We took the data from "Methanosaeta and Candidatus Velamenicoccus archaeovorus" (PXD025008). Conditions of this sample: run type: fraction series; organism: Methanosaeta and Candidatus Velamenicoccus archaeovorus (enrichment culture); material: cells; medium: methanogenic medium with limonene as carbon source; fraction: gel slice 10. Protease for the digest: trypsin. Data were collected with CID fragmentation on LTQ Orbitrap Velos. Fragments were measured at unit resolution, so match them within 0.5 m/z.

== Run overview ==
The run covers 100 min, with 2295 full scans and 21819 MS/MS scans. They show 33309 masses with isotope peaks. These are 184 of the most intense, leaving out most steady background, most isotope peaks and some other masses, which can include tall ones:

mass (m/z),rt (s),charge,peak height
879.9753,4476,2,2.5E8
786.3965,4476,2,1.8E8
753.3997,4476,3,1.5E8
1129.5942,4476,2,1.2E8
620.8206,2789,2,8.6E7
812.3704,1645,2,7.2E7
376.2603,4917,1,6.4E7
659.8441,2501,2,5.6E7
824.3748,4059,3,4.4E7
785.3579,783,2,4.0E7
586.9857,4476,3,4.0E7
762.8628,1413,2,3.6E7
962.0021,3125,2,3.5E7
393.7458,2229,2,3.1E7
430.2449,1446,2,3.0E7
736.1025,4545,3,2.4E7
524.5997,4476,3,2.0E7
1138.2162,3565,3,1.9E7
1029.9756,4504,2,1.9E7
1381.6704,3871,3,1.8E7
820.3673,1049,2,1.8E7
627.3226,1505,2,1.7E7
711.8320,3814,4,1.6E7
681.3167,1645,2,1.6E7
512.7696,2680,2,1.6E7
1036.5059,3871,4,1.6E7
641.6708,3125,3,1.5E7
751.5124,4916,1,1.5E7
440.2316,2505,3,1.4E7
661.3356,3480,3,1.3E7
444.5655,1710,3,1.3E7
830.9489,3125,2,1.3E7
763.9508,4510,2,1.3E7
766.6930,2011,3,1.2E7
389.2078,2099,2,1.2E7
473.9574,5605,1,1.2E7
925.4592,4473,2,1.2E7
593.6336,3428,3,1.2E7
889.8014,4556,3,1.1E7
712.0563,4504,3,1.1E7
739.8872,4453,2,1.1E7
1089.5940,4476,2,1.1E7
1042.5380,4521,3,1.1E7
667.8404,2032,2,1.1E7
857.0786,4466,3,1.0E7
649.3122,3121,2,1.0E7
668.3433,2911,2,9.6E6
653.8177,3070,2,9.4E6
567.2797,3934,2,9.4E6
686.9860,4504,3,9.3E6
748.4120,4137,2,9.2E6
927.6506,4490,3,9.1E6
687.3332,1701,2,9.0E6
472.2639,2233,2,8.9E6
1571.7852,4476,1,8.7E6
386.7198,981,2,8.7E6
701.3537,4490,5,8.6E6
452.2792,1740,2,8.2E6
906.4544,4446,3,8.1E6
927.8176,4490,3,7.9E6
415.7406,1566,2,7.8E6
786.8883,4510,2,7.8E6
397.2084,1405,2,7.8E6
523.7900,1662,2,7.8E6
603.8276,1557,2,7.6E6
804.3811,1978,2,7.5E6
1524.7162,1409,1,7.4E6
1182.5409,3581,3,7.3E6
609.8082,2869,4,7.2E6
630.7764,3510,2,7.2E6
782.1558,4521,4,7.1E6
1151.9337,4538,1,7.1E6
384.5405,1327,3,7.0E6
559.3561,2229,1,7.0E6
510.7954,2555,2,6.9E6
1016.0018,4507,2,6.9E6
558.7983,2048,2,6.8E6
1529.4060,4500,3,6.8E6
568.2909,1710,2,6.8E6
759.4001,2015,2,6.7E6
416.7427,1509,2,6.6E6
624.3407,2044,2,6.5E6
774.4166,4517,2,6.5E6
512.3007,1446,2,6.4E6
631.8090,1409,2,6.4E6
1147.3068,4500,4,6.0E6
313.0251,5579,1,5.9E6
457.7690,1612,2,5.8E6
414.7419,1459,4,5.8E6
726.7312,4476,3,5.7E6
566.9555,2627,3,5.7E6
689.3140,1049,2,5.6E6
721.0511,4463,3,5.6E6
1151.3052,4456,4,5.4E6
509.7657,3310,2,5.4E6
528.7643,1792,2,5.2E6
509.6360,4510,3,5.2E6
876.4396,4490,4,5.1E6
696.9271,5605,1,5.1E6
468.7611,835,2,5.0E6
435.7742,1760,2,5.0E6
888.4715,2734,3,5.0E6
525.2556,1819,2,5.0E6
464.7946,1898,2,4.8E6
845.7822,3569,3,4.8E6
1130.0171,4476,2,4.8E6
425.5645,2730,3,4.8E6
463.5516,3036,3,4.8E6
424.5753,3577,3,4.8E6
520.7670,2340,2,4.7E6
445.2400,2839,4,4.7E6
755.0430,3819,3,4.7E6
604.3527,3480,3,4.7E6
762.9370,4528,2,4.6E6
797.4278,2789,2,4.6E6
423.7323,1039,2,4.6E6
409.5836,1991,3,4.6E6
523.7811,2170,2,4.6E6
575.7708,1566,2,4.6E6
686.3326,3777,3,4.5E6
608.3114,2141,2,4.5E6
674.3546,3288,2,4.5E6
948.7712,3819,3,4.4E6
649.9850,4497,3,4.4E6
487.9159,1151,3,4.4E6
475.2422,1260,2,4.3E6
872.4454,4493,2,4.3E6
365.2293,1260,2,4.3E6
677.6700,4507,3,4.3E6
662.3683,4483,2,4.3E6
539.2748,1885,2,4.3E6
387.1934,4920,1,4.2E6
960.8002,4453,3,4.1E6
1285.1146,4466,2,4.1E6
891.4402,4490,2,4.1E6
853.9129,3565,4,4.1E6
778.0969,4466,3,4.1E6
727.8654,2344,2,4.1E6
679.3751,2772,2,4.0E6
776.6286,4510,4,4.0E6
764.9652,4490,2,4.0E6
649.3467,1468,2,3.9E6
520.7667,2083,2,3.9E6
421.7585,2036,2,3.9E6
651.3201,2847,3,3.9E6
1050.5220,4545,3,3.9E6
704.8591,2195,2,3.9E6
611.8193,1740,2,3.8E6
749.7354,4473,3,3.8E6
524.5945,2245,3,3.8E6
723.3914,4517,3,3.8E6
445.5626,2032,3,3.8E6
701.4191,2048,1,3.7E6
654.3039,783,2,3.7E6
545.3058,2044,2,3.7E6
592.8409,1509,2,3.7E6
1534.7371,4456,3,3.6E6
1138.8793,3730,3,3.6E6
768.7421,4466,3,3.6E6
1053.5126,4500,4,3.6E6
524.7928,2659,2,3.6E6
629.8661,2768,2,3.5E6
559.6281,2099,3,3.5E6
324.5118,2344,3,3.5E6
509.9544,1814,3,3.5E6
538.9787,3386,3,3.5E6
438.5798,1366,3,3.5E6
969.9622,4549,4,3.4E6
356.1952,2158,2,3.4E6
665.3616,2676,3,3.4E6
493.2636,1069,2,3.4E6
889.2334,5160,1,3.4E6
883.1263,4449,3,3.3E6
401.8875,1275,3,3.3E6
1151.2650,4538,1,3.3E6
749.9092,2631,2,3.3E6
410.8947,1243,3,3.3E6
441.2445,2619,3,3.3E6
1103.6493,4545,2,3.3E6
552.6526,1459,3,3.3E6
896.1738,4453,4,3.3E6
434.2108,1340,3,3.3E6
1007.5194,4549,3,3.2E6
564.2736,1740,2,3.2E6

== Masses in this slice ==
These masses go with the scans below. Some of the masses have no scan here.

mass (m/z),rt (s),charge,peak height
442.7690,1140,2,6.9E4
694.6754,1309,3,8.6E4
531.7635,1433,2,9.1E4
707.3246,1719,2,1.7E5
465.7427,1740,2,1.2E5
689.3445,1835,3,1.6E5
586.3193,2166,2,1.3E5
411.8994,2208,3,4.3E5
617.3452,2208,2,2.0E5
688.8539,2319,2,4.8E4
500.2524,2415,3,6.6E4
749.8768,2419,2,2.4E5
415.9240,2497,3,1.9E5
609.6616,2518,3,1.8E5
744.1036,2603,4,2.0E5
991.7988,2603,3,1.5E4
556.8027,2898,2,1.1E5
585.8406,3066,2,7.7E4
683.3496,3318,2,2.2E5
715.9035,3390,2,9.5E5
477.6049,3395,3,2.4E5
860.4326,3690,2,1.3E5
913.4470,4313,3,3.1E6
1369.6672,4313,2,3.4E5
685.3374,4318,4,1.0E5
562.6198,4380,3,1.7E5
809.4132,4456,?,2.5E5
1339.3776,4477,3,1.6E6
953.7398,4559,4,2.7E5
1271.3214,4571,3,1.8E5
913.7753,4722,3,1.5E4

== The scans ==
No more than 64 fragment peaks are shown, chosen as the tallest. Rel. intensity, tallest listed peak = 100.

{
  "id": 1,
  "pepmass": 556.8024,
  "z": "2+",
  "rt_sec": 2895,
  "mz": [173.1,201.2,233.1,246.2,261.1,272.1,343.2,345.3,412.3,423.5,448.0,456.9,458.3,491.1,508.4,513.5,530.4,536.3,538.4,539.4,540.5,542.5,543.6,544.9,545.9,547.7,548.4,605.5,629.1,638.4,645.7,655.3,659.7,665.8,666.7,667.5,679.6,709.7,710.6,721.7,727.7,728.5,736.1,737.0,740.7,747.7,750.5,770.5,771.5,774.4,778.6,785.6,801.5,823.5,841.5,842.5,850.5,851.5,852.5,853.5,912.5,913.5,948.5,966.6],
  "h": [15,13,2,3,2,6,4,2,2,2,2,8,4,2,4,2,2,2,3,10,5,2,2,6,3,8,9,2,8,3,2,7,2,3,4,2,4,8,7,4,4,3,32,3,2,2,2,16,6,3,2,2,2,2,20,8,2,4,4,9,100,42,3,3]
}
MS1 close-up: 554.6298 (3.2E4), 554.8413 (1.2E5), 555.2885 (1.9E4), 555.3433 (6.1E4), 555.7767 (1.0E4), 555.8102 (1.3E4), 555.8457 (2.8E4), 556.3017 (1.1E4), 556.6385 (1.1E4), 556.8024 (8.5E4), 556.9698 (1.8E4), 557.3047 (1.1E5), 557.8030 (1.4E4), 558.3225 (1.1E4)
Annotation:
* 246.2 = y2+ +VK
* 345.3 = y3+ +V
* 508.4 = y4+ +Y
* 770.5 = y6+ +DF
* 841.5 = y7+ +A
* 912.5 = y8+ +A
* 456.9 = y8++
* 201.2 = b2+ +SI
* 272.1 = b3+ +A
* 343.2 = b4+ +A
* 458.3 = b5+ +D
* 966.6 = b9+
* 638.4 = y5-NH3+
* 823.5 = y7-H2O+
* 750.5 = b7-H2O+
* 948.5 = b9-H2O+
* 173.1 = a2+
* 547.7 = parent-H2O++
* 771.5 = y6+ iso1
* 842.5 = y7+ iso1
* 913.5 = y8+ iso1
Top candidate: SIAADFYVVK [secure]

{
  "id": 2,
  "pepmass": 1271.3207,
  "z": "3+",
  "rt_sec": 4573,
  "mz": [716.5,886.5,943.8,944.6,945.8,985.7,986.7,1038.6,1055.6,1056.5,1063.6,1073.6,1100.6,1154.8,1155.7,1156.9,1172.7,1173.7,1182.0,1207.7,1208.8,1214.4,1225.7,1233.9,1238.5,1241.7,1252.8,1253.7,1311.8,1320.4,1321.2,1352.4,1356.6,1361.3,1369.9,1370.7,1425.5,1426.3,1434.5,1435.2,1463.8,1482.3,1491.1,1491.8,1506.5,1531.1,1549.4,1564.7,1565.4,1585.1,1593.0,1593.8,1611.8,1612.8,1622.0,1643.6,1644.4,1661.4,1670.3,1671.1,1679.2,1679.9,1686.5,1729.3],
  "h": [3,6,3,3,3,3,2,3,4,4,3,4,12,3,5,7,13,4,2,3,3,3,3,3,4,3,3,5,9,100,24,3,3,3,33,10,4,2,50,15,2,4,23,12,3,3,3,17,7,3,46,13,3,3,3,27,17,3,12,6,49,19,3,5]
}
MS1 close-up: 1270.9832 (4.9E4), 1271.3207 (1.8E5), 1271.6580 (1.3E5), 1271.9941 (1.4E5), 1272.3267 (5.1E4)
Annotation:
* 716.5 = y6+
* 886.5 = y8+ +GI
* 985.7 = y9+ +V
* 1100.6 = y20++
* 1207.7 = y22++ +TI
* 1320.4 = y24++ +PQ
* 1369.9 = y25++ +V
* 1434.5 = y26++ +E
* 1491.1 = y27++ +L
* 1564.7 = y28++ +F
* 1593.0 = y29++ +G
* 1643.6 = y30++ +T
* 1679.2 = y31++ +A
* 944.6 = b10+
* 1073.6 = b11+ +E
* 1172.7 = b12+ +V
* 1611.8 = b16+
* 1491.8 = b29++
* 1622.0 = b31++ +IF
* 1038.6 = y10-H2O+
* 1055.6 = b11-H2O+
* 1670.3 = y31-H2O++ or y31-NH3++
* 986.7 = y9+ iso1
* 1173.7 = b12+ iso1
* 1612.8 = b16+ iso1
Top candidate: GIANVATGFLEVPQTIGQEWKESNNAAVGIFAGFFK selected as M+1 [favoured]; GIANVATGFLEVPQTIGQEWKESN(+0.98)NAAVGIFAGFFK [outside chance]; GIANVATGFLEVPQ(+0.98)TIGQEWKESNNAAVGIFAGFFK [outside chance]; GIANVATGFLEVPQTIGQEWKESNN(+0.98)AAVGIFAGFFK [outside chance]
Either deamidation, or the instrument picked a heavier isotope.

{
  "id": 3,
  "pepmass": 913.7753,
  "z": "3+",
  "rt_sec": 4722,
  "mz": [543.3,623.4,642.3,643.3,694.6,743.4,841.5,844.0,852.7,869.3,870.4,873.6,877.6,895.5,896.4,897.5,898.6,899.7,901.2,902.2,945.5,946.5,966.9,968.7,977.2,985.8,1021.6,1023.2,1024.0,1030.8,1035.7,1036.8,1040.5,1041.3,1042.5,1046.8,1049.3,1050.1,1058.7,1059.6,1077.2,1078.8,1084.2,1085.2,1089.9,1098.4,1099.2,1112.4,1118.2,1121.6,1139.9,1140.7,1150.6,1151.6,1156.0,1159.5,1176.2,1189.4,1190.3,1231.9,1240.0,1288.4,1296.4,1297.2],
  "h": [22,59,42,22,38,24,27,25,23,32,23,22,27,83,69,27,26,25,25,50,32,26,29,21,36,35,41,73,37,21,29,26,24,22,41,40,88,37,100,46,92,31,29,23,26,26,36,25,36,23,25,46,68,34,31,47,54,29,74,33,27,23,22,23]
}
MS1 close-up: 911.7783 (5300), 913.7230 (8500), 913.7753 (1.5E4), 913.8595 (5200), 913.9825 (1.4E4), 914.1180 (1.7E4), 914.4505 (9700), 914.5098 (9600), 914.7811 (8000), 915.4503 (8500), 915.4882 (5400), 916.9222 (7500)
Annotation:
* 623.4 = y5+
* 694.6 = y6+ +A
* 1035.7 = y9+ +LDL
* 1150.6 = y10+ +D
* 1049.3 = y20++
* 1099.2 = y21++ +V
* 543.3 = b4+
* 642.3 = b5+ +V
* 873.6 = b8+ +GSS
* 1189.4 = b11+ +NSN(+0.98)
* 966.9 = b18++
* 1140.7 = b21++ +LAY
* 1190.3 = b22++ +V
* 1297.2 = b24++ +TL
* 968.7 = y18-H2O++
* 844.0 = b16-H2O++
* 1288.4 = b24-H2O++
* 643.3 = b5+ iso1
* 1151.6 = y10+ iso1
Top candidate: NWNQVGSSNSN(+0.98)ATDIDLDLAYVTLK [uncertain]; NWNQVGSSN(+0.98)SNATDIDLDLAYVTLK [outside chance]; N(+0.98)WNQVGSSNSNATDIDLDLAYVTLK [outside chance]; NWN(+0.98)QVGSSNSNATDIDLDLAYVTLK [outside chance]
Too few site-determining ions to place the modification firmly.

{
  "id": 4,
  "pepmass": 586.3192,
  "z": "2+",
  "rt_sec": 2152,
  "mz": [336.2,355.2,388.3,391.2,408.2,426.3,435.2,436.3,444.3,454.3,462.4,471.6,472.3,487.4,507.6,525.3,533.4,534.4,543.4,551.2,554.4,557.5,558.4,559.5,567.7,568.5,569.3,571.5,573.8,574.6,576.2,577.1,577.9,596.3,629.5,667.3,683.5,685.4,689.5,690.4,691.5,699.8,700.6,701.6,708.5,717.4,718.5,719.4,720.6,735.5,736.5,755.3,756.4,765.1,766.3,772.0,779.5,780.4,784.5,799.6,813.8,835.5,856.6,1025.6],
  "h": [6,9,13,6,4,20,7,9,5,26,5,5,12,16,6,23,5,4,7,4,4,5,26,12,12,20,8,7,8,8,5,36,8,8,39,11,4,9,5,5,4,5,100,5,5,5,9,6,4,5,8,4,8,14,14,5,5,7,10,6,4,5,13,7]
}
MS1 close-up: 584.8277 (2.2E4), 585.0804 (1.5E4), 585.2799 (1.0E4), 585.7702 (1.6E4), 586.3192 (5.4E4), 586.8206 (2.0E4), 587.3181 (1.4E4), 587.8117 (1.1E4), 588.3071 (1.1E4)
Annotation:
* 388.3 = y3+ +LQK
* 487.4 = y4+ +V
* 558.4 = y5+ +A
* 629.5 = y6+ +A
* 700.6 = y7+ +A
* 799.6 = y8+ +V
* 856.6 = y9+ +G
* 472.3 = b5+
* 543.4 = b6+ +A
* 685.4 = b8+ +AA
* 784.5 = b9+ +V
* 683.5 = y7-NH3+
* 355.2 = b4-H2O+
* 454.3 = b5-H2O+
* 525.3 = b6-H2O+
* 596.3 = b7-H2O+
* 667.3 = b8-H2O+
* 444.3 = a5+
* 577.1 = parent-H2O++
* 559.5 = y5+ iso1
* 701.6 = y7+ iso1
Top candidate: EGEGVAAAVLQK [secure]

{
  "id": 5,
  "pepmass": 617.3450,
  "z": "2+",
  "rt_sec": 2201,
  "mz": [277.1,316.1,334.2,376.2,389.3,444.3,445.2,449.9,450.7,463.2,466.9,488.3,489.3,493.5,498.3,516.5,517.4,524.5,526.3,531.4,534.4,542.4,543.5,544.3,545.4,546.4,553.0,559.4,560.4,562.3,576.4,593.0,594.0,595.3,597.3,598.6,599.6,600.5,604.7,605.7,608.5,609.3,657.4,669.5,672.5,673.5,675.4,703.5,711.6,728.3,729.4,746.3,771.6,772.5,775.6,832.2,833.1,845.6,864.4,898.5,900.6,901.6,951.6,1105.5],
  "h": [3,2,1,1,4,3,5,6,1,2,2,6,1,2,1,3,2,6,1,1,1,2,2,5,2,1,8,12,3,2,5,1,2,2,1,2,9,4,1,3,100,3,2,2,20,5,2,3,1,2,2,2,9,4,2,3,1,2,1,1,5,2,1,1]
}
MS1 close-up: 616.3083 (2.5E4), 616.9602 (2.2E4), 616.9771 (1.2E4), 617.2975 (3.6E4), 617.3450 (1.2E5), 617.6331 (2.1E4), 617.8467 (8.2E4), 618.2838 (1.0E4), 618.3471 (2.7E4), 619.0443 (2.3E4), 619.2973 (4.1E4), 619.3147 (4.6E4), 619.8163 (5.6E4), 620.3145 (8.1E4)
Annotation:
* 389.3 = y3+ +NKK
* 488.3 = y4+ +V
* 559.4 = y5+ +A
* 672.5 = y6+ +L
* 771.6 = y7+ +V
* 900.6 = y8+ +E
* 524.5 = y9++ +F
* 553.0 = y10++ +G
* 463.2 = b4+
* 562.3 = b5+ +V
* 746.3 = b7+ +LA
* 445.2 = b4-H2O+
* 544.3 = b5-H2O+
* 657.4 = b6-H2O+
* 728.3 = b7-H2O+
* 608.5 = parent-H2O++
* 489.3 = y4+ iso1
* 545.4 = b5-H2O+ iso1
* 560.4 = y5+ iso1
* 673.5 = y6+ iso1
* 772.5 = y7+ iso1
* 901.6 = y8+ iso1
Top candidate: EGFEVLAVNKK [secure]

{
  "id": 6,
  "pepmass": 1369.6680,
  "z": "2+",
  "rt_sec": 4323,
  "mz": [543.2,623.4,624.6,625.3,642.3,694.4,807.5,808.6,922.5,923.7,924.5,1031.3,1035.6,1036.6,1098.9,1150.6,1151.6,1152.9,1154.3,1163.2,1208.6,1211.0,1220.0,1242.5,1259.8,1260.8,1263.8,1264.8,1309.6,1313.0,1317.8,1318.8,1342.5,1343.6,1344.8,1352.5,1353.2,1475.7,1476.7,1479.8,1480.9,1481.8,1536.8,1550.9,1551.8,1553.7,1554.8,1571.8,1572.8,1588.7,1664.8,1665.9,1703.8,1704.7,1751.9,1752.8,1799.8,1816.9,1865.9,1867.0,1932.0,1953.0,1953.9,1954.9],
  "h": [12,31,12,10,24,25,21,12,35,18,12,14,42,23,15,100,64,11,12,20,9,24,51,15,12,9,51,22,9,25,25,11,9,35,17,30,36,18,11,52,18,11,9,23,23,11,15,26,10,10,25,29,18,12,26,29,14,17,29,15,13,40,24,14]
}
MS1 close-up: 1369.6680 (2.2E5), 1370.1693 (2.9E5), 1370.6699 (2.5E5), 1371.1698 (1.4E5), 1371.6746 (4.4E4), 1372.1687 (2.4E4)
Annotation:
* 623.4 = y5+
* 694.4 = y6+ +A
* 807.5 = y7+ +L
* 922.5 = y8+ +D
* 1035.6 = y9+ +L
* 1150.6 = y10+ +D
* 1263.8 = y11+ +I
* 1479.8 = y13+ +TD
* 1550.9 = y14+ +A
* 1664.8 = y15+ +N
* 1751.9 = y16+ +S
* 1865.9 = y17+ +N
* 1953.0 = y18+ +S
* 1220.0 = y23++
* 543.2 = b4+
* 642.3 = b5+ +V
* 1475.7 = b14+
* 1588.7 = b15+ +I
* 1703.8 = b16+ +D
* 1816.9 = b17+ +L
* 1242.5 = b12-NH3+
* 1342.5 = b13-H2O+
* 1343.6 = b13-NH3+
* 1799.8 = b17-NH3+
* 624.6 = y5+ iso1
* 808.6 = y7+ iso1
* 923.7 = y8+ iso1
* 1036.6 = y9+ iso1
* 1151.6 = y10+ iso1
* 1264.8 = y11+ iso1
* 1344.8 = b13-NH3+ iso1
* 1476.7 = b14+ iso1
* 1480.9 = y13+ iso1
* 1551.8 = y14+ iso1
* 1665.9 = y15+ iso1
* 1704.7 = b16+ iso1
* 1752.8 = y16+ iso1
* 1867.0 = y17+ iso1
* 1953.9 = y18+ iso1
Top candidate: NWNQVGSSNSNATDIDLDLAYVTLK [secure]

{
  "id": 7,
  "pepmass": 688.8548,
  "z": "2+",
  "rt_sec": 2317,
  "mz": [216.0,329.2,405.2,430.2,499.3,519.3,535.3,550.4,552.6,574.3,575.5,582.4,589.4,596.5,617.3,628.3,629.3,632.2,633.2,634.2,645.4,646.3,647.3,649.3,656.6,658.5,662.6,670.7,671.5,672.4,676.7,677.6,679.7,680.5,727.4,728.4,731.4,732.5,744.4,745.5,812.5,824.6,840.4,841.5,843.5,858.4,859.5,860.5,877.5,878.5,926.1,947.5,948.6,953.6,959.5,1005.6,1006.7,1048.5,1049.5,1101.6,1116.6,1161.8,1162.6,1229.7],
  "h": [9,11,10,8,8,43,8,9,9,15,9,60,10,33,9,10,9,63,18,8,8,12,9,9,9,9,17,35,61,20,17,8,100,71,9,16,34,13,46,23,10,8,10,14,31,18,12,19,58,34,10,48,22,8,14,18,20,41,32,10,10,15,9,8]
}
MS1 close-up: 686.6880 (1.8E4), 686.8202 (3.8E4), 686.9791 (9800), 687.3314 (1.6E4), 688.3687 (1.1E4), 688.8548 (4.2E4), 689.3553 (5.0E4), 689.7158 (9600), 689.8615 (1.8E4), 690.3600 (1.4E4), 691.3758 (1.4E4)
Annotation:
* 405.2 = y3+ +ETR
* 519.3 = y4+ +N
* 632.2 = y5+ +I
* 731.4 = y6+ +V
* 860.5 = y7+ +E
* 947.5 = y8+ +S
* 1048.5 = y9+ +T
* 216.0 = b2+ +TN
* 329.2 = b3+ +L
* 430.2 = b4+ +T
* 646.3 = b6+ +SE
* 858.4 = b8+ +VI
* 1101.6 = b10+ +NE
* 499.3 = b5-H2O+
* 628.3 = b6-H2O+
* 727.4 = b7-H2O+
* 728.4 = b7-NH3+
* 840.4 = b8-H2O+
* 841.5 = b8-NH3+
* 679.7 = parent-H2O++
* 633.2 = y5+ iso1
* 732.5 = y6+ iso1
* 859.5 = b8+ iso1
* 948.6 = y8+ iso1
* 1049.5 = y9+ iso1
Top candidate: TNLTSEVINETR [secure]

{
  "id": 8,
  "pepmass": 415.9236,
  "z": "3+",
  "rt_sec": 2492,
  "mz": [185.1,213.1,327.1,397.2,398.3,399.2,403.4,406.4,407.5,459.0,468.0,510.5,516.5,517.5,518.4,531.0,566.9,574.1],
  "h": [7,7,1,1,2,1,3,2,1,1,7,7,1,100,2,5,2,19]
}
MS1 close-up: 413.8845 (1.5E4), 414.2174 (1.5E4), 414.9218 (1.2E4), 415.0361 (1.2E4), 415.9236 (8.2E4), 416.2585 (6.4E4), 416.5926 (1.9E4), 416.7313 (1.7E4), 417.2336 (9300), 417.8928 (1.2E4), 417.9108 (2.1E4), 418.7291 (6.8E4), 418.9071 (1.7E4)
Annotation:
* 403.4 = y7++
* 468.0 = y8++ +E
* 517.5 = y9++ +V
* 574.1 = y10++ +L
* 213.1 = b2+ +VL
* 185.1 = a2+
Top candidate: VLVEGINFVKK [probable]

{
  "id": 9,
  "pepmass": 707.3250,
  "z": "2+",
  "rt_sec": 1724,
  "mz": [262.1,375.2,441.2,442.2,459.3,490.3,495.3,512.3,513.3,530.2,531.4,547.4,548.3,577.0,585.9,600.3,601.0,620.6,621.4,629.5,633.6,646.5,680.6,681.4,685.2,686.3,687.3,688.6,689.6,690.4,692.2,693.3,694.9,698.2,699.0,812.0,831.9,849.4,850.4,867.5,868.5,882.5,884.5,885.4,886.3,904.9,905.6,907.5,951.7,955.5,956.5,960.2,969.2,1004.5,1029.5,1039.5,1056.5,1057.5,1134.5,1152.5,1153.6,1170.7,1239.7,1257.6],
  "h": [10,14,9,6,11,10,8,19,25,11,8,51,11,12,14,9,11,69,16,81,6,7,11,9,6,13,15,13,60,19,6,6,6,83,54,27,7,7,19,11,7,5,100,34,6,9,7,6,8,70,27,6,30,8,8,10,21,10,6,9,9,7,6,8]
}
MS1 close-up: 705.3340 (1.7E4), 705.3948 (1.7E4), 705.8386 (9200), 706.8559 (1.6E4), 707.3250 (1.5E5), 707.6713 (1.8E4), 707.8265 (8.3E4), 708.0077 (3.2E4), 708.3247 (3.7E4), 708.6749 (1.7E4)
Annotation:
* 262.1 = y2+ +SR
* 375.2 = y3+ +L
* 490.3 = y4+ +D
* 547.4 = y5+ +G
* 884.5 = y7+ +C(+71.04)Y
* 955.5 = y8+ +A
* 1056.5 = y9+ +T
* 1170.7 = y10+ +N
* 585.9 = y10++
* 1257.6 = y11+ +S
* 629.5 = y11++
* 459.3 = b5+
* 530.2 = b6+ +A
* 1039.5 = b10+
* 1152.5 = b11+ +L
* 1153.6 = y10-NH3+
* 441.2 = b5-H2O+
* 512.3 = b6-H2O+
* 513.3 = b6-NH3+
* 686.3 = b7-H2O+
* 687.3 = b7-NH3+
* 849.4 = b8-H2O+
* 850.4 = b8-NH3+
* 907.5 = b9-NH3+
* 1134.5 = b11-H2O+
* 698.2 = parent-H2O++
* 548.3 = y5+ iso1
* 885.4 = y7+ iso1
* 956.5 = y8+ iso1
* 1057.5 = y9+ iso1
Top candidate: GVSNTAC(+71.04)YGDLSR [secure]

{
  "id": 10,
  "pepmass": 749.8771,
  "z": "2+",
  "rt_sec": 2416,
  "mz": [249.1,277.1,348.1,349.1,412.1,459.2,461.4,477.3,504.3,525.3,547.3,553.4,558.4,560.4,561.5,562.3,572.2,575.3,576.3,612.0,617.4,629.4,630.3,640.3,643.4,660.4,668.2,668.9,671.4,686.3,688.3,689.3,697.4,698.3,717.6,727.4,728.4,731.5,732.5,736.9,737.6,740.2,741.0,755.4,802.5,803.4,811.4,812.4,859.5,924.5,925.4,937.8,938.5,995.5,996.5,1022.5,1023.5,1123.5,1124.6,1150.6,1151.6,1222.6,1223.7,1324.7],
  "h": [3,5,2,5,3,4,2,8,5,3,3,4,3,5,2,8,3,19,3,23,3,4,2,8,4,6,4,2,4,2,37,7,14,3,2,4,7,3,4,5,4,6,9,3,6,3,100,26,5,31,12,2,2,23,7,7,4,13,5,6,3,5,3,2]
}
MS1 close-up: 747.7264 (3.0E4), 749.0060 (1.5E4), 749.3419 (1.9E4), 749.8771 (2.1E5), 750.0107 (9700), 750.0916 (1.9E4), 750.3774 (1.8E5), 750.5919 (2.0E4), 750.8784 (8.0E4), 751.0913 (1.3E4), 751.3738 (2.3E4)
Annotation:
* 349.1 = y2+ +C(+71.04)R
* 477.3 = y3+ +Q
* 640.3 = y4+ +Y
* 697.4 = y5+ +G
* 811.4 = y7+ +GG
* 924.5 = y8+ +I
* 995.5 = y9+ +A
* 1123.5 = y10+ +Q
* 562.3 = y10++
* 1222.6 = y11+ +V
* 612.0 = y11++
* 277.1 = b2+ +YI
* 504.3 = b4+ +VQ
* 575.3 = b5+ +A
* 688.3 = b6+ +I
* 802.5 = b8+ +GG
* 859.5 = b9+ +G
* 1022.5 = b10+ +Y
* 1150.6 = b11+ +Q
* 1324.7 = b12+ +C(+71.04)
* 459.2 = y3-H2O+
* 558.4 = b5-NH3+
* 671.4 = b6-NH3+
* 727.4 = b7-H2O+
* 728.4 = b7-NH3+
* 249.1 = a2+
* 547.3 = a5+
* 660.4 = a6+
* 741.0 = parent-H2O++
* 576.3 = b5+ iso1
* 689.3 = b6+ iso1
* 698.3 = y5+ iso1
* 803.4 = b8+ iso1
* 812.4 = y7+ iso1
* 925.4 = y8+ iso1
* 996.5 = y9+ iso1
* 1023.5 = b10+ iso1
* 1124.6 = y10+ iso1
* 1151.6 = b11+ iso1
* 1223.7 = y11+ iso1
Top candidate: YIVQAIGGGYQC(+71.04)R [secure]

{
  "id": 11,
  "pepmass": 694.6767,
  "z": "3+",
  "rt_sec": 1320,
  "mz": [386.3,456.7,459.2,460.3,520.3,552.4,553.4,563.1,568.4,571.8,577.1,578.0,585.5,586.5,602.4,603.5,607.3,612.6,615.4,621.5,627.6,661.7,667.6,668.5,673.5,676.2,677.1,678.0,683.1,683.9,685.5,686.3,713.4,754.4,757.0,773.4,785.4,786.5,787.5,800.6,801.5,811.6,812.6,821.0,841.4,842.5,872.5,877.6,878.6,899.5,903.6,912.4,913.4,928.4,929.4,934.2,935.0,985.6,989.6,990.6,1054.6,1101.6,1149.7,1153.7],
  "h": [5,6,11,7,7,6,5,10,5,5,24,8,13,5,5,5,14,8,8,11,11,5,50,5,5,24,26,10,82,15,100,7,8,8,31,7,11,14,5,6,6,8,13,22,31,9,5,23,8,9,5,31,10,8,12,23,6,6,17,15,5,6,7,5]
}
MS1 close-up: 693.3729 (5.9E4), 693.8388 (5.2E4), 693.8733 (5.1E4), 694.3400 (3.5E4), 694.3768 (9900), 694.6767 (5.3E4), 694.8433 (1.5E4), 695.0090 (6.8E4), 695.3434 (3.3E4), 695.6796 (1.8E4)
Annotation:
* 520.3 = y6+
* 607.3 = y7+ +S
* 754.4 = y8+ +M(+15.99)
* 841.4 = y9+ +S
* 912.4 = y10+ +A
* 456.7 = y10++
* 563.1 = y12++ +NV
* 627.6 = y13++ +K
* 713.4 = y15++ +GD
* 757.0 = y16++ +S
* 821.0 = y17++ +Q
* 877.6 = y18++ +I
* 934.2 = y19++ +I
* 621.5 = b12++
* 552.4 = b5-H2O+
* 929.4 = a9+
* 585.5 = y18+++ or b11++
* 842.5 = y9+ iso1
* 913.4 = y10+ iso1
Top candidate: QSIIQSGDKNVASM(+15.99)SGSASAK [secure]

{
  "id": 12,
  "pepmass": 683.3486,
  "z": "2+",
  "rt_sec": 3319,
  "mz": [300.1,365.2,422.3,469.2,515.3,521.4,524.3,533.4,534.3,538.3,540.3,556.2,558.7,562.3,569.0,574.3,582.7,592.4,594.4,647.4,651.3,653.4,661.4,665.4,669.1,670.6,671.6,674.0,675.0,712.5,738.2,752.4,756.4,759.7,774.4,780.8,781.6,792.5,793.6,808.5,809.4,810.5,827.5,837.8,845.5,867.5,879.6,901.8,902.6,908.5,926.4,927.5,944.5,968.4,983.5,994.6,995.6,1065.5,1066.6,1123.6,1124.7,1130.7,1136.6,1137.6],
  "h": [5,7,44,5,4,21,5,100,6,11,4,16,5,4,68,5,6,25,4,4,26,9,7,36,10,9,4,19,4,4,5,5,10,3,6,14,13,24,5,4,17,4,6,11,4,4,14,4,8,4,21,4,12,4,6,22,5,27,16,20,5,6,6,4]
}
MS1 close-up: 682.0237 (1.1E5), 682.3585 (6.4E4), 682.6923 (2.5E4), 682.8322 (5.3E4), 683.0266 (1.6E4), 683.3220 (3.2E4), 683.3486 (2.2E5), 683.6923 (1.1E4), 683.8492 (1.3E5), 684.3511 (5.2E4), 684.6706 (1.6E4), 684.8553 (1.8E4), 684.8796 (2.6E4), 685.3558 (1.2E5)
Annotation:
* 365.2 = y3+ +FAK
* 422.3 = y4+ +G
* 521.4 = y5+ +V
* 592.4 = y6+ +A
* 792.5 = y8+ +LS
* 879.6 = y9+ +S
* 994.6 = y10+ +D
* 1123.6 = y11+ +E
* 562.3 = y11++
* 574.3 = b5+
* 774.4 = b7+ +LS
* 845.5 = b8+ +A
* 944.5 = b9+ +V
* 661.4 = y7-H2O+
* 469.2 = b4-H2O+
* 556.2 = b5-H2O+
* 756.4 = b7-H2O+
* 827.5 = b8-H2O+
* 926.4 = b9-H2O+
* 983.5 = b10-H2O+
* 1130.7 = b11-H2O+
* 793.6 = y8+ iso1
* 927.5 = b9-H2O+ iso1
* 995.6 = y10+ iso1
* 1124.7 = y11+ iso1
Top candidate: ELEDSLSAVGFAK [secure]

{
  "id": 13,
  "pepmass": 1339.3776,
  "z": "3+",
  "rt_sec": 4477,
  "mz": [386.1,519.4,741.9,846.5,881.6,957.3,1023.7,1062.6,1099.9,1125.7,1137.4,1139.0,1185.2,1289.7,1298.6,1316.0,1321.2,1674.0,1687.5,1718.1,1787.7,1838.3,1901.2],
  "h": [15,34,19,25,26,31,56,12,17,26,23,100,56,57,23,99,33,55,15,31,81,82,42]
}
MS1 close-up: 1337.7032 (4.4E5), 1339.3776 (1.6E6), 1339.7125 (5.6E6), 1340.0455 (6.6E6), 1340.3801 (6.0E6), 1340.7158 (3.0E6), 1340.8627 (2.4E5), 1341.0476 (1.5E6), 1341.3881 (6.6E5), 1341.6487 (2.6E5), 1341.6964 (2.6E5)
Annotation: none made
Top candidate: unassigned

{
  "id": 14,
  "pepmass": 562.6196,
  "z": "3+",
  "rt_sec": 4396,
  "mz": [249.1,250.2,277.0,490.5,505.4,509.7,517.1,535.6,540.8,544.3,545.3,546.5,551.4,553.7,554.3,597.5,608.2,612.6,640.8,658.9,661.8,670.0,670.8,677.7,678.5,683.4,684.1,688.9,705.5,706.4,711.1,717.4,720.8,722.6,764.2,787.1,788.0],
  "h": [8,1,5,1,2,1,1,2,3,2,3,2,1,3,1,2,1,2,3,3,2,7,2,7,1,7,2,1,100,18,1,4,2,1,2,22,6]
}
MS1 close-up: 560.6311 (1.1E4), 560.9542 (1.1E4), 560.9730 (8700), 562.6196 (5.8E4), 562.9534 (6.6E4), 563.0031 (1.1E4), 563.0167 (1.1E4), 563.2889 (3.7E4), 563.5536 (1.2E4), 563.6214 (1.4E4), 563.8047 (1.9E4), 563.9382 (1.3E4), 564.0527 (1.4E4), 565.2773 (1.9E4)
Annotation:
* 612.6 = y10++
* 670.0 = y11++ +D
* 705.5 = y12++ +A
* 787.1 = y13++ +Y
* 277.0 = b2+ +LY
* 640.8 = b11-H2O++
* 249.1 = a2+
Top candidate: LYADIEEMFADLKK [probable]

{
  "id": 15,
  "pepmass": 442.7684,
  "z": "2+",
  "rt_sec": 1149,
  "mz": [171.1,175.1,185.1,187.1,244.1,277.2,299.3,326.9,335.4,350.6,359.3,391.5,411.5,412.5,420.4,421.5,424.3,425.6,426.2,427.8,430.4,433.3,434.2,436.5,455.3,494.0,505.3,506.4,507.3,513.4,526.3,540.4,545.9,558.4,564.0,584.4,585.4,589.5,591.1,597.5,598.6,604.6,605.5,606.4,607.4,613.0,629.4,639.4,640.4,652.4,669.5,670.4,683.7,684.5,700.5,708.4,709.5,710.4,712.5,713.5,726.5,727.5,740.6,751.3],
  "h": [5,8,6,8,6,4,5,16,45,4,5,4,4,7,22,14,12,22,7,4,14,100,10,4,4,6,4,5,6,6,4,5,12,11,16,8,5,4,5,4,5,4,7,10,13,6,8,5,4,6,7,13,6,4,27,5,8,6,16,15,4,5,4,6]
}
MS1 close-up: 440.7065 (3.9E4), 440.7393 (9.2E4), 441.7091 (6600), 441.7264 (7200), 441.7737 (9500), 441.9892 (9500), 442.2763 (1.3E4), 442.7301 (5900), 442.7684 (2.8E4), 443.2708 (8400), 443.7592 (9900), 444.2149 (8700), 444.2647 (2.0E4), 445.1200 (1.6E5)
Annotation:
* 175.1 = y1+ +R
* 359.3 = y3+ +AI
* 430.4 = y4+ +A
* 558.4 = y5+ +Q
* 629.4 = y6+ +A
* 700.5 = y7+ +A
* 455.3 = b5+
* 526.3 = b6+ +A
* 597.5 = b7+ +A
* 433.3 = parent-H2O++
Top candidate: LAAAQAAIR [secure]

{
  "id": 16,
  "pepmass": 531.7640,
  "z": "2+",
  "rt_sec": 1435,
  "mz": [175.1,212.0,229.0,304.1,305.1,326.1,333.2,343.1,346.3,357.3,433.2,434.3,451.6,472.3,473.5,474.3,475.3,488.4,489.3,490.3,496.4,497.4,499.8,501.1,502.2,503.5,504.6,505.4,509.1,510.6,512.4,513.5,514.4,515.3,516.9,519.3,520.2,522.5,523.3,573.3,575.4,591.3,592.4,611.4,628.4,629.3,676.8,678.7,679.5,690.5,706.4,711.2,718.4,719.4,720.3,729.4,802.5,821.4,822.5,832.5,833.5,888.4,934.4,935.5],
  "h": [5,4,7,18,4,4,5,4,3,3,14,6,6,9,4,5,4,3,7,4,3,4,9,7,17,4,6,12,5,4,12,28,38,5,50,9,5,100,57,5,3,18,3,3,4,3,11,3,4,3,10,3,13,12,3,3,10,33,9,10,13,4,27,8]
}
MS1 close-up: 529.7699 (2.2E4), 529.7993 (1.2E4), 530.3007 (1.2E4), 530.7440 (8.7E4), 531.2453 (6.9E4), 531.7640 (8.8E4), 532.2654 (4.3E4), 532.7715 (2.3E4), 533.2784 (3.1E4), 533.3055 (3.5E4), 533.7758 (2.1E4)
Annotation:
* 175.1 = y1+ +R
* 304.1 = y2+ +E
* 490.3 = y3+ +W
* 591.3 = y4+ +T
* 706.4 = y5+ +D
* 821.4 = y6+ +D
* 934.4 = y7+ +I
* 357.3 = b3+ +KID
* 472.3 = b4+ +D
* 888.4 = b7+ +TWE
* 522.5 = parent-H2O++
* 592.4 = y4+ iso1
* 822.5 = y6+ iso1
* 935.5 = y7+ iso1
Top candidate: KIDDTWER [probable]

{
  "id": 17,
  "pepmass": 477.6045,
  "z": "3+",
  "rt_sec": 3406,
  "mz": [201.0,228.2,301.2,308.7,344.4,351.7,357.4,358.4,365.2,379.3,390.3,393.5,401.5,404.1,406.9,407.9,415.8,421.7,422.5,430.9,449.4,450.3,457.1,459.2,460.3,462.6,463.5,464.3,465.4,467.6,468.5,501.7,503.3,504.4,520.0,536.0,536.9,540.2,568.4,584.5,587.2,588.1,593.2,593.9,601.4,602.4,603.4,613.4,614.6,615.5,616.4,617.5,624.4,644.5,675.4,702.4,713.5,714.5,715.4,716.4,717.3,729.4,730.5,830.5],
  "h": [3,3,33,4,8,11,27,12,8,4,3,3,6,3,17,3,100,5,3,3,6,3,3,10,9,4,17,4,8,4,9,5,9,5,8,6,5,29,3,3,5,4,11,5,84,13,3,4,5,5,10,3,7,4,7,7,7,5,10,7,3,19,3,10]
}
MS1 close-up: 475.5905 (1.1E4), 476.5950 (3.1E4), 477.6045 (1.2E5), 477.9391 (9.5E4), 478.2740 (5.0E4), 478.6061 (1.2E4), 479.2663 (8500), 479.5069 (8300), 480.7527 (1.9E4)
Annotation:
* 601.4 = y5+
* 301.2 = y5++
* 702.4 = y6+ +T
* 351.7 = y6++
* 228.2 = b2+ +VQ
* 616.4 = b5+ +IFQ
* 729.4 = b6+ +I
* 830.5 = b7+ +T
* 415.8 = b7++
* 463.5 = y8-H2O++
* 406.9 = b7-H2O++
* 617.5 = b5+ iso1
* 730.5 = b6+ iso1
Top candidate: VQIFQITPESIR [probable]

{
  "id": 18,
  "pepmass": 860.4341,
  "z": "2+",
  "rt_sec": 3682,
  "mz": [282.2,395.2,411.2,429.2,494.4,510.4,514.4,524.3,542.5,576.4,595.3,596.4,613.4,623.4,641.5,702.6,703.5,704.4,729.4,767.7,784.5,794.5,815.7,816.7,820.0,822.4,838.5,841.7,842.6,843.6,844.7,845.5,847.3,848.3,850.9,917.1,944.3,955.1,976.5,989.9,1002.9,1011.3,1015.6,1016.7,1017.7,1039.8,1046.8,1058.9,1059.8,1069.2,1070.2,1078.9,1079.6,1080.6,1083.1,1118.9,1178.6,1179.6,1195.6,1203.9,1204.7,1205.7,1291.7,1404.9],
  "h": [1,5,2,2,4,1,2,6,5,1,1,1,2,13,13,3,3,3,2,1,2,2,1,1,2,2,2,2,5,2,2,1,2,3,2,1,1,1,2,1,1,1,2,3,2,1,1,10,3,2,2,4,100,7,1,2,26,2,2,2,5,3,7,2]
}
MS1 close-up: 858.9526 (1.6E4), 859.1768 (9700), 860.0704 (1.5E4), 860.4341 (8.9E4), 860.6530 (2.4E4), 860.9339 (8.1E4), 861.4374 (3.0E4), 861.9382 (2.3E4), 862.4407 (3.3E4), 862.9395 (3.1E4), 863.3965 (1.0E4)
Annotation:
* 704.4 = y5+
* 1079.6 = y8+ +PDY
* 1178.6 = y9+ +V
* 1291.7 = y10+ +L
* 542.5 = b5+
* 641.5 = b6+ +V
* 1016.7 = b9+ +PDY
* 411.2 = b4-H2O+
* 524.3 = b5-H2O+
* 623.4 = b6-H2O+
* 613.4 = a6+
* 1017.7 = b9+ iso1
* 1080.6 = y8+ iso1
* 1179.6 = y9+ iso1
Top candidate: ESVLLVPDYQWQDK [probable]

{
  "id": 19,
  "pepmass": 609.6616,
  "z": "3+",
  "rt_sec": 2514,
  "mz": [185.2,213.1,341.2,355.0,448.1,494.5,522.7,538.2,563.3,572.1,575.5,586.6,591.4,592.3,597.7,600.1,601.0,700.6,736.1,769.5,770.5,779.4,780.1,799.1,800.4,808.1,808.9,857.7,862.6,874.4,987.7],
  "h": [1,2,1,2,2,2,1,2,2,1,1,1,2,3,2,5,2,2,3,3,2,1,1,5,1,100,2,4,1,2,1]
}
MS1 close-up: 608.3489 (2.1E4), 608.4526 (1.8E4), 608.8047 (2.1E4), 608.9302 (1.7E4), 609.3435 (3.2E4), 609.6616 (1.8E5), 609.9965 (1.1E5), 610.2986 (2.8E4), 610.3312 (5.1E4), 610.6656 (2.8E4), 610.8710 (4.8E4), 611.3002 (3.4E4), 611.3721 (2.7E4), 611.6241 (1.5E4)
Annotation:
* 700.6 = y12++
* 736.1 = y13++ +A
* 808.1 = y15++ +GS
* 857.7 = y16++ +V
* 600.1 = b7+
* 799.1 = y15-H2O++
* 601.0 = b7+ iso1
Top candidate: LVGSADGVIVLENNDRR [probable]

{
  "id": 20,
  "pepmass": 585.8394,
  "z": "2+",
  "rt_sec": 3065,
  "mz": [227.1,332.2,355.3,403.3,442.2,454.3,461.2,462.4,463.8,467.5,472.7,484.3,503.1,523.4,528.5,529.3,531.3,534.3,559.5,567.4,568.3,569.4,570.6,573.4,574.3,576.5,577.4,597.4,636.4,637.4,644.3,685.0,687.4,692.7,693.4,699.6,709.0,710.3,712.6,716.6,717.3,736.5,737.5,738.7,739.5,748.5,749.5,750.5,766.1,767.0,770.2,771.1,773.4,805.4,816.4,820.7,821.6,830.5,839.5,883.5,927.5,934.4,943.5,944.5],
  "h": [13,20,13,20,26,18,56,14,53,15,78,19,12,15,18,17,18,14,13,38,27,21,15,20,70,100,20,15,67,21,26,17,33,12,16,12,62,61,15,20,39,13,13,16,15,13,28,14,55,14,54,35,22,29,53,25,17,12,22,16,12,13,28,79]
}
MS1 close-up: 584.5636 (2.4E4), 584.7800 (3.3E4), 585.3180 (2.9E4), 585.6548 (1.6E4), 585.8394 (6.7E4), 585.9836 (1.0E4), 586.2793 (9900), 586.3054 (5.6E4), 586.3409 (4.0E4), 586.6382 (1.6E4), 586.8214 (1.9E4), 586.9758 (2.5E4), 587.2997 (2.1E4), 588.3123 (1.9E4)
Annotation:
* 332.2 = y3+ +NAK
* 461.2 = y4+ +E
* 574.3 = y5+ +L
* 687.4 = y6+ +L
* 816.4 = y7+ +E
* 944.5 = y8+ +Q
* 472.7 = y8++
* 227.1 = b2+ +IL
* 355.3 = b3+ +Q
* 484.3 = b4+ +E
* 597.4 = b5+ +L
* 839.5 = b7+ +LE
* 927.5 = y8-NH3+
* 693.4 = b6-NH3+
* 576.5 = parent-H2O++
* 462.4 = y4+ iso1
Top candidate: ILQELLENAK [secure]

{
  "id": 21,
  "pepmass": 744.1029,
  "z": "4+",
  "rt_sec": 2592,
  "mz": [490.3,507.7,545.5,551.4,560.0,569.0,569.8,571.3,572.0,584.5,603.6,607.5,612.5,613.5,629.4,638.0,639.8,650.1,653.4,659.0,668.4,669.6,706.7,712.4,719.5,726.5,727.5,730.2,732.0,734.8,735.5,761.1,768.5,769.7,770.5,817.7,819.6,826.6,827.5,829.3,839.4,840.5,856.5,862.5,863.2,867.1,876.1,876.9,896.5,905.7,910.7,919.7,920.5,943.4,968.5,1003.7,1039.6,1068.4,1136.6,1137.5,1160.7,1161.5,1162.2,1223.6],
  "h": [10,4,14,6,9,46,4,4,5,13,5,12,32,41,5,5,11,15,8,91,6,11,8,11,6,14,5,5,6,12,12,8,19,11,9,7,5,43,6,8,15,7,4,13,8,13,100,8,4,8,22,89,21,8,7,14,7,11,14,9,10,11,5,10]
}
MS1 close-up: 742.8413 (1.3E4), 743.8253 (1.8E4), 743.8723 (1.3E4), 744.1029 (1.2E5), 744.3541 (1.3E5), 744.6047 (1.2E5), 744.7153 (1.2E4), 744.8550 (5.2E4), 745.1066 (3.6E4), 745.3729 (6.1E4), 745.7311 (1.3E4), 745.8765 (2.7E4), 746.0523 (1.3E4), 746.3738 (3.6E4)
Annotation:
* 490.3 = y4+
* 653.4 = y5+ +Y
* 768.5 = y6+ +D
* 839.4 = y7+ +A
* 968.5 = y8+ +E
* 1039.6 = y9+ +A
* 1136.6 = y10+ +P
* 569.0 = y10++
* 1223.6 = y11+ +S
* 612.5 = y11++
* 629.4 = b5+
* 638.0 = b11++
* 719.5 = b12++ +Y
* 826.6 = b14++ +TL
* 876.1 = b15++ +V
* 584.5 = b15+++
* 919.7 = b16++ +S
* 613.5 = b16+++
* 1003.7 = b18++ +PA
* 669.6 = b18+++
* 1068.4 = b19++ +E
* 1161.5 = b21++ +AD
* 867.1 = b15-H2O++
* 910.7 = b16-H2O++
* 712.4 = b6-H2O+ or b19+++
* 1137.5 = y10+ iso1
Top candidate: LRDEDTKEESAYTLVSPAEADYTQNK [secure]

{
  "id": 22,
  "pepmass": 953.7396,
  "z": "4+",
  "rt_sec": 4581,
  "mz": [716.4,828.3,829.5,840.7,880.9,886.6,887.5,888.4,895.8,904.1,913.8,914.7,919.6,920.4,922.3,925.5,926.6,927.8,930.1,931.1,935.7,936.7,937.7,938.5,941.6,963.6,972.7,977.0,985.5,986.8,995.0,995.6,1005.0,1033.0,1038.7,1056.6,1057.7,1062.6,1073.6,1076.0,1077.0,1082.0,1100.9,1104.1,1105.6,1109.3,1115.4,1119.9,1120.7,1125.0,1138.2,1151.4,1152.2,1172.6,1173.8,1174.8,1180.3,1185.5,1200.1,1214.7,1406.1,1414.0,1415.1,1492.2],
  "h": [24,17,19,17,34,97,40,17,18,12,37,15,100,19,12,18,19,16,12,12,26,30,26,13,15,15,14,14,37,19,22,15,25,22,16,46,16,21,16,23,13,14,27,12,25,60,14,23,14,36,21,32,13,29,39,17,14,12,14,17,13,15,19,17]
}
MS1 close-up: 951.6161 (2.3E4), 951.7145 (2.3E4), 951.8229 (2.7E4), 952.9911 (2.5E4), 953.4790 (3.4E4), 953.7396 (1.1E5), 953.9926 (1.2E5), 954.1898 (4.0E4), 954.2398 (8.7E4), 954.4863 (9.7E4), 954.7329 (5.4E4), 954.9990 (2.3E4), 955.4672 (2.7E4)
Annotation:
* 716.4 = y6+
* 829.5 = y7+ +I
* 886.6 = y8+ +G
* 985.5 = y9+ +V
* 1056.6 = y10+ +A
* 880.9 = y24+++
* 913.8 = y25+++ +V
* 1073.6 = b11+
* 1172.6 = b12+ +V
* 963.6 = b19++
* 1492.2 = b29++
* 926.6 = b10-H2O+
* 887.5 = y8+ iso1
* 1057.7 = y10+ iso1
Top candidate: GIANVATGFLEVPQTIGQEWKESN(+0.98)NAAVGIFAGFFK [outside chance]; GIANVATGFLEVPQTIGQEWKESNN(+0.98)AAVGIFAGFFK [outside chance]; GIANVATGFLEVPQTIGQ(+0.98)EWKESNNAAVGIFAGFFK [outside chance]; GIANVATGFLEVPQTIGQEWKESNNAAVGIFAGFFK selected as M+1 [outside chance]

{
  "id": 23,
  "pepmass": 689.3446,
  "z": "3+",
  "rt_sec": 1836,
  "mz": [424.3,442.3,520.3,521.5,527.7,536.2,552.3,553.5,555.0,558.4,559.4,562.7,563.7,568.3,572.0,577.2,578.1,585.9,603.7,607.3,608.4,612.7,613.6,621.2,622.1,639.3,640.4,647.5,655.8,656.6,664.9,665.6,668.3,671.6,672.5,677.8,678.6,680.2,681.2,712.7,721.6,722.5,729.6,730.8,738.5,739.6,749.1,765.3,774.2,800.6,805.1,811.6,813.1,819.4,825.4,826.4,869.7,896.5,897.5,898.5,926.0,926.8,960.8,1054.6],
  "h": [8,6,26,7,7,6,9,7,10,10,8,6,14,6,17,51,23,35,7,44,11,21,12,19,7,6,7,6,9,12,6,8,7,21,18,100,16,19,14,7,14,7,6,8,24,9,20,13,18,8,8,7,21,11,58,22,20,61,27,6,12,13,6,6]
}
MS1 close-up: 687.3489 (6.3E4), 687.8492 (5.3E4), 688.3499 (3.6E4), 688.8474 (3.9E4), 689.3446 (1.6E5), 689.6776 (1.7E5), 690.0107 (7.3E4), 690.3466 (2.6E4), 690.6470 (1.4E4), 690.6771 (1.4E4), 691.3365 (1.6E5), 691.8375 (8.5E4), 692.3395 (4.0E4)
Against scan 11, the neutral mass is about 16.00 Da lighter. The peaks in common include that scan's y6+ and y7+. Moved by the same mass, divided by the ion's charge: that scan's y8+ to 738.5, y9+ to 825.4, y10+ to 896.5, y16++ to 749.1, y17++ to 813.1.
Annotation:
* 520.3 = y6+
* 607.3 = y7+ +S
* 738.5 = y8+ +M
* 825.4 = y9+ +S
* 896.5 = y10+ +A
* 749.1 = y16++
* 813.1 = y17++ +Q
* 869.7 = y18++ +I
* 926.0 = y19++ +I
* 442.3 = b4+
* 585.9 = b11++
* 664.9 = b13++ +AS
* 774.2 = b15++ +MS
* 424.3 = b4-H2O+
* 640.4 = b6-NH3+
* 1054.6 = b10-NH3+
* 721.6 = b14-H2O++
* 521.5 = y6+ iso1
* 608.4 = y7+ iso1
* 739.6 = y8+ iso1
* 826.4 = y9+ iso1
* 897.5 = y10+ iso1
Top candidate: QSIIQSGDKNVASMSGSASAK [secure]

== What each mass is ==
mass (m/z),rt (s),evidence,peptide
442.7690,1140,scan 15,LAAAQAAIR
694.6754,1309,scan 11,QSIIQSGDKNVASM(+15.99)SGSASAK
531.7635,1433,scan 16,KIDDTWER
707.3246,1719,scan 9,GVSNTAC(+71.04)YGDLSR
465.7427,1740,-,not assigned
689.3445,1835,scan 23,QSIIQSGDKNVASMSGSASAK
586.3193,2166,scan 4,EGEGVAAAVLQK
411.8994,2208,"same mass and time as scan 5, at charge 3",EGFEVLAVNKK
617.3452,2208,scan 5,EGFEVLAVNKK
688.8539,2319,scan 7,TNLTSEVINETR
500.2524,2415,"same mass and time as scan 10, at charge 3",YIVQAIGGGYQC(+71.04)R
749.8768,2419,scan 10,YIVQAIGGGYQC(+71.04)R
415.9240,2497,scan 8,VLVEGINFVKK
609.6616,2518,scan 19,LVGSADGVIVLENNDRR
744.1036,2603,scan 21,LRDEDTKEESAYTLVSPAEADYTQNK
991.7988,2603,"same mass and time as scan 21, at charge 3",LRDEDTKEESAYTLVSPAEADYTQNK
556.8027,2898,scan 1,SIAADFYVVK
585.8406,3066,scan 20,ILQELLENAK
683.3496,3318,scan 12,ELEDSLSAVGFAK
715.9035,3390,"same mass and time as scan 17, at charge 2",VQIFQITPESIR
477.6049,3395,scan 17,VQIFQITPESIR
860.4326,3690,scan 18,ESVLLVPDYQWQDK
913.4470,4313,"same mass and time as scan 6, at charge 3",NWNQVGSSNSNATDIDLDLAYVTLK
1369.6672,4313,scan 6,NWNQVGSSNSNATDIDLDLAYVTLK
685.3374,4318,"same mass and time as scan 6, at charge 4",NWNQVGSSNSNATDIDLDLAYVTLK
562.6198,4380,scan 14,LYADIEEMFADLKK
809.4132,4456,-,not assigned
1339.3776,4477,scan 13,not assigned
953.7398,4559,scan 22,GIANVATGFLEVPQTIGQEWKESN(+0.98)NAAVGIFAGFFK (only a guess)
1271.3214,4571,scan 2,GIANVATGFLEVPQTIGQEWKESNNAAVGIFAGFFK selected as M+1 (uncertain)
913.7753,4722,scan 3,NWNQVGSSNSN(+0.98)ATDIDLDLAYVTLK (only a guess)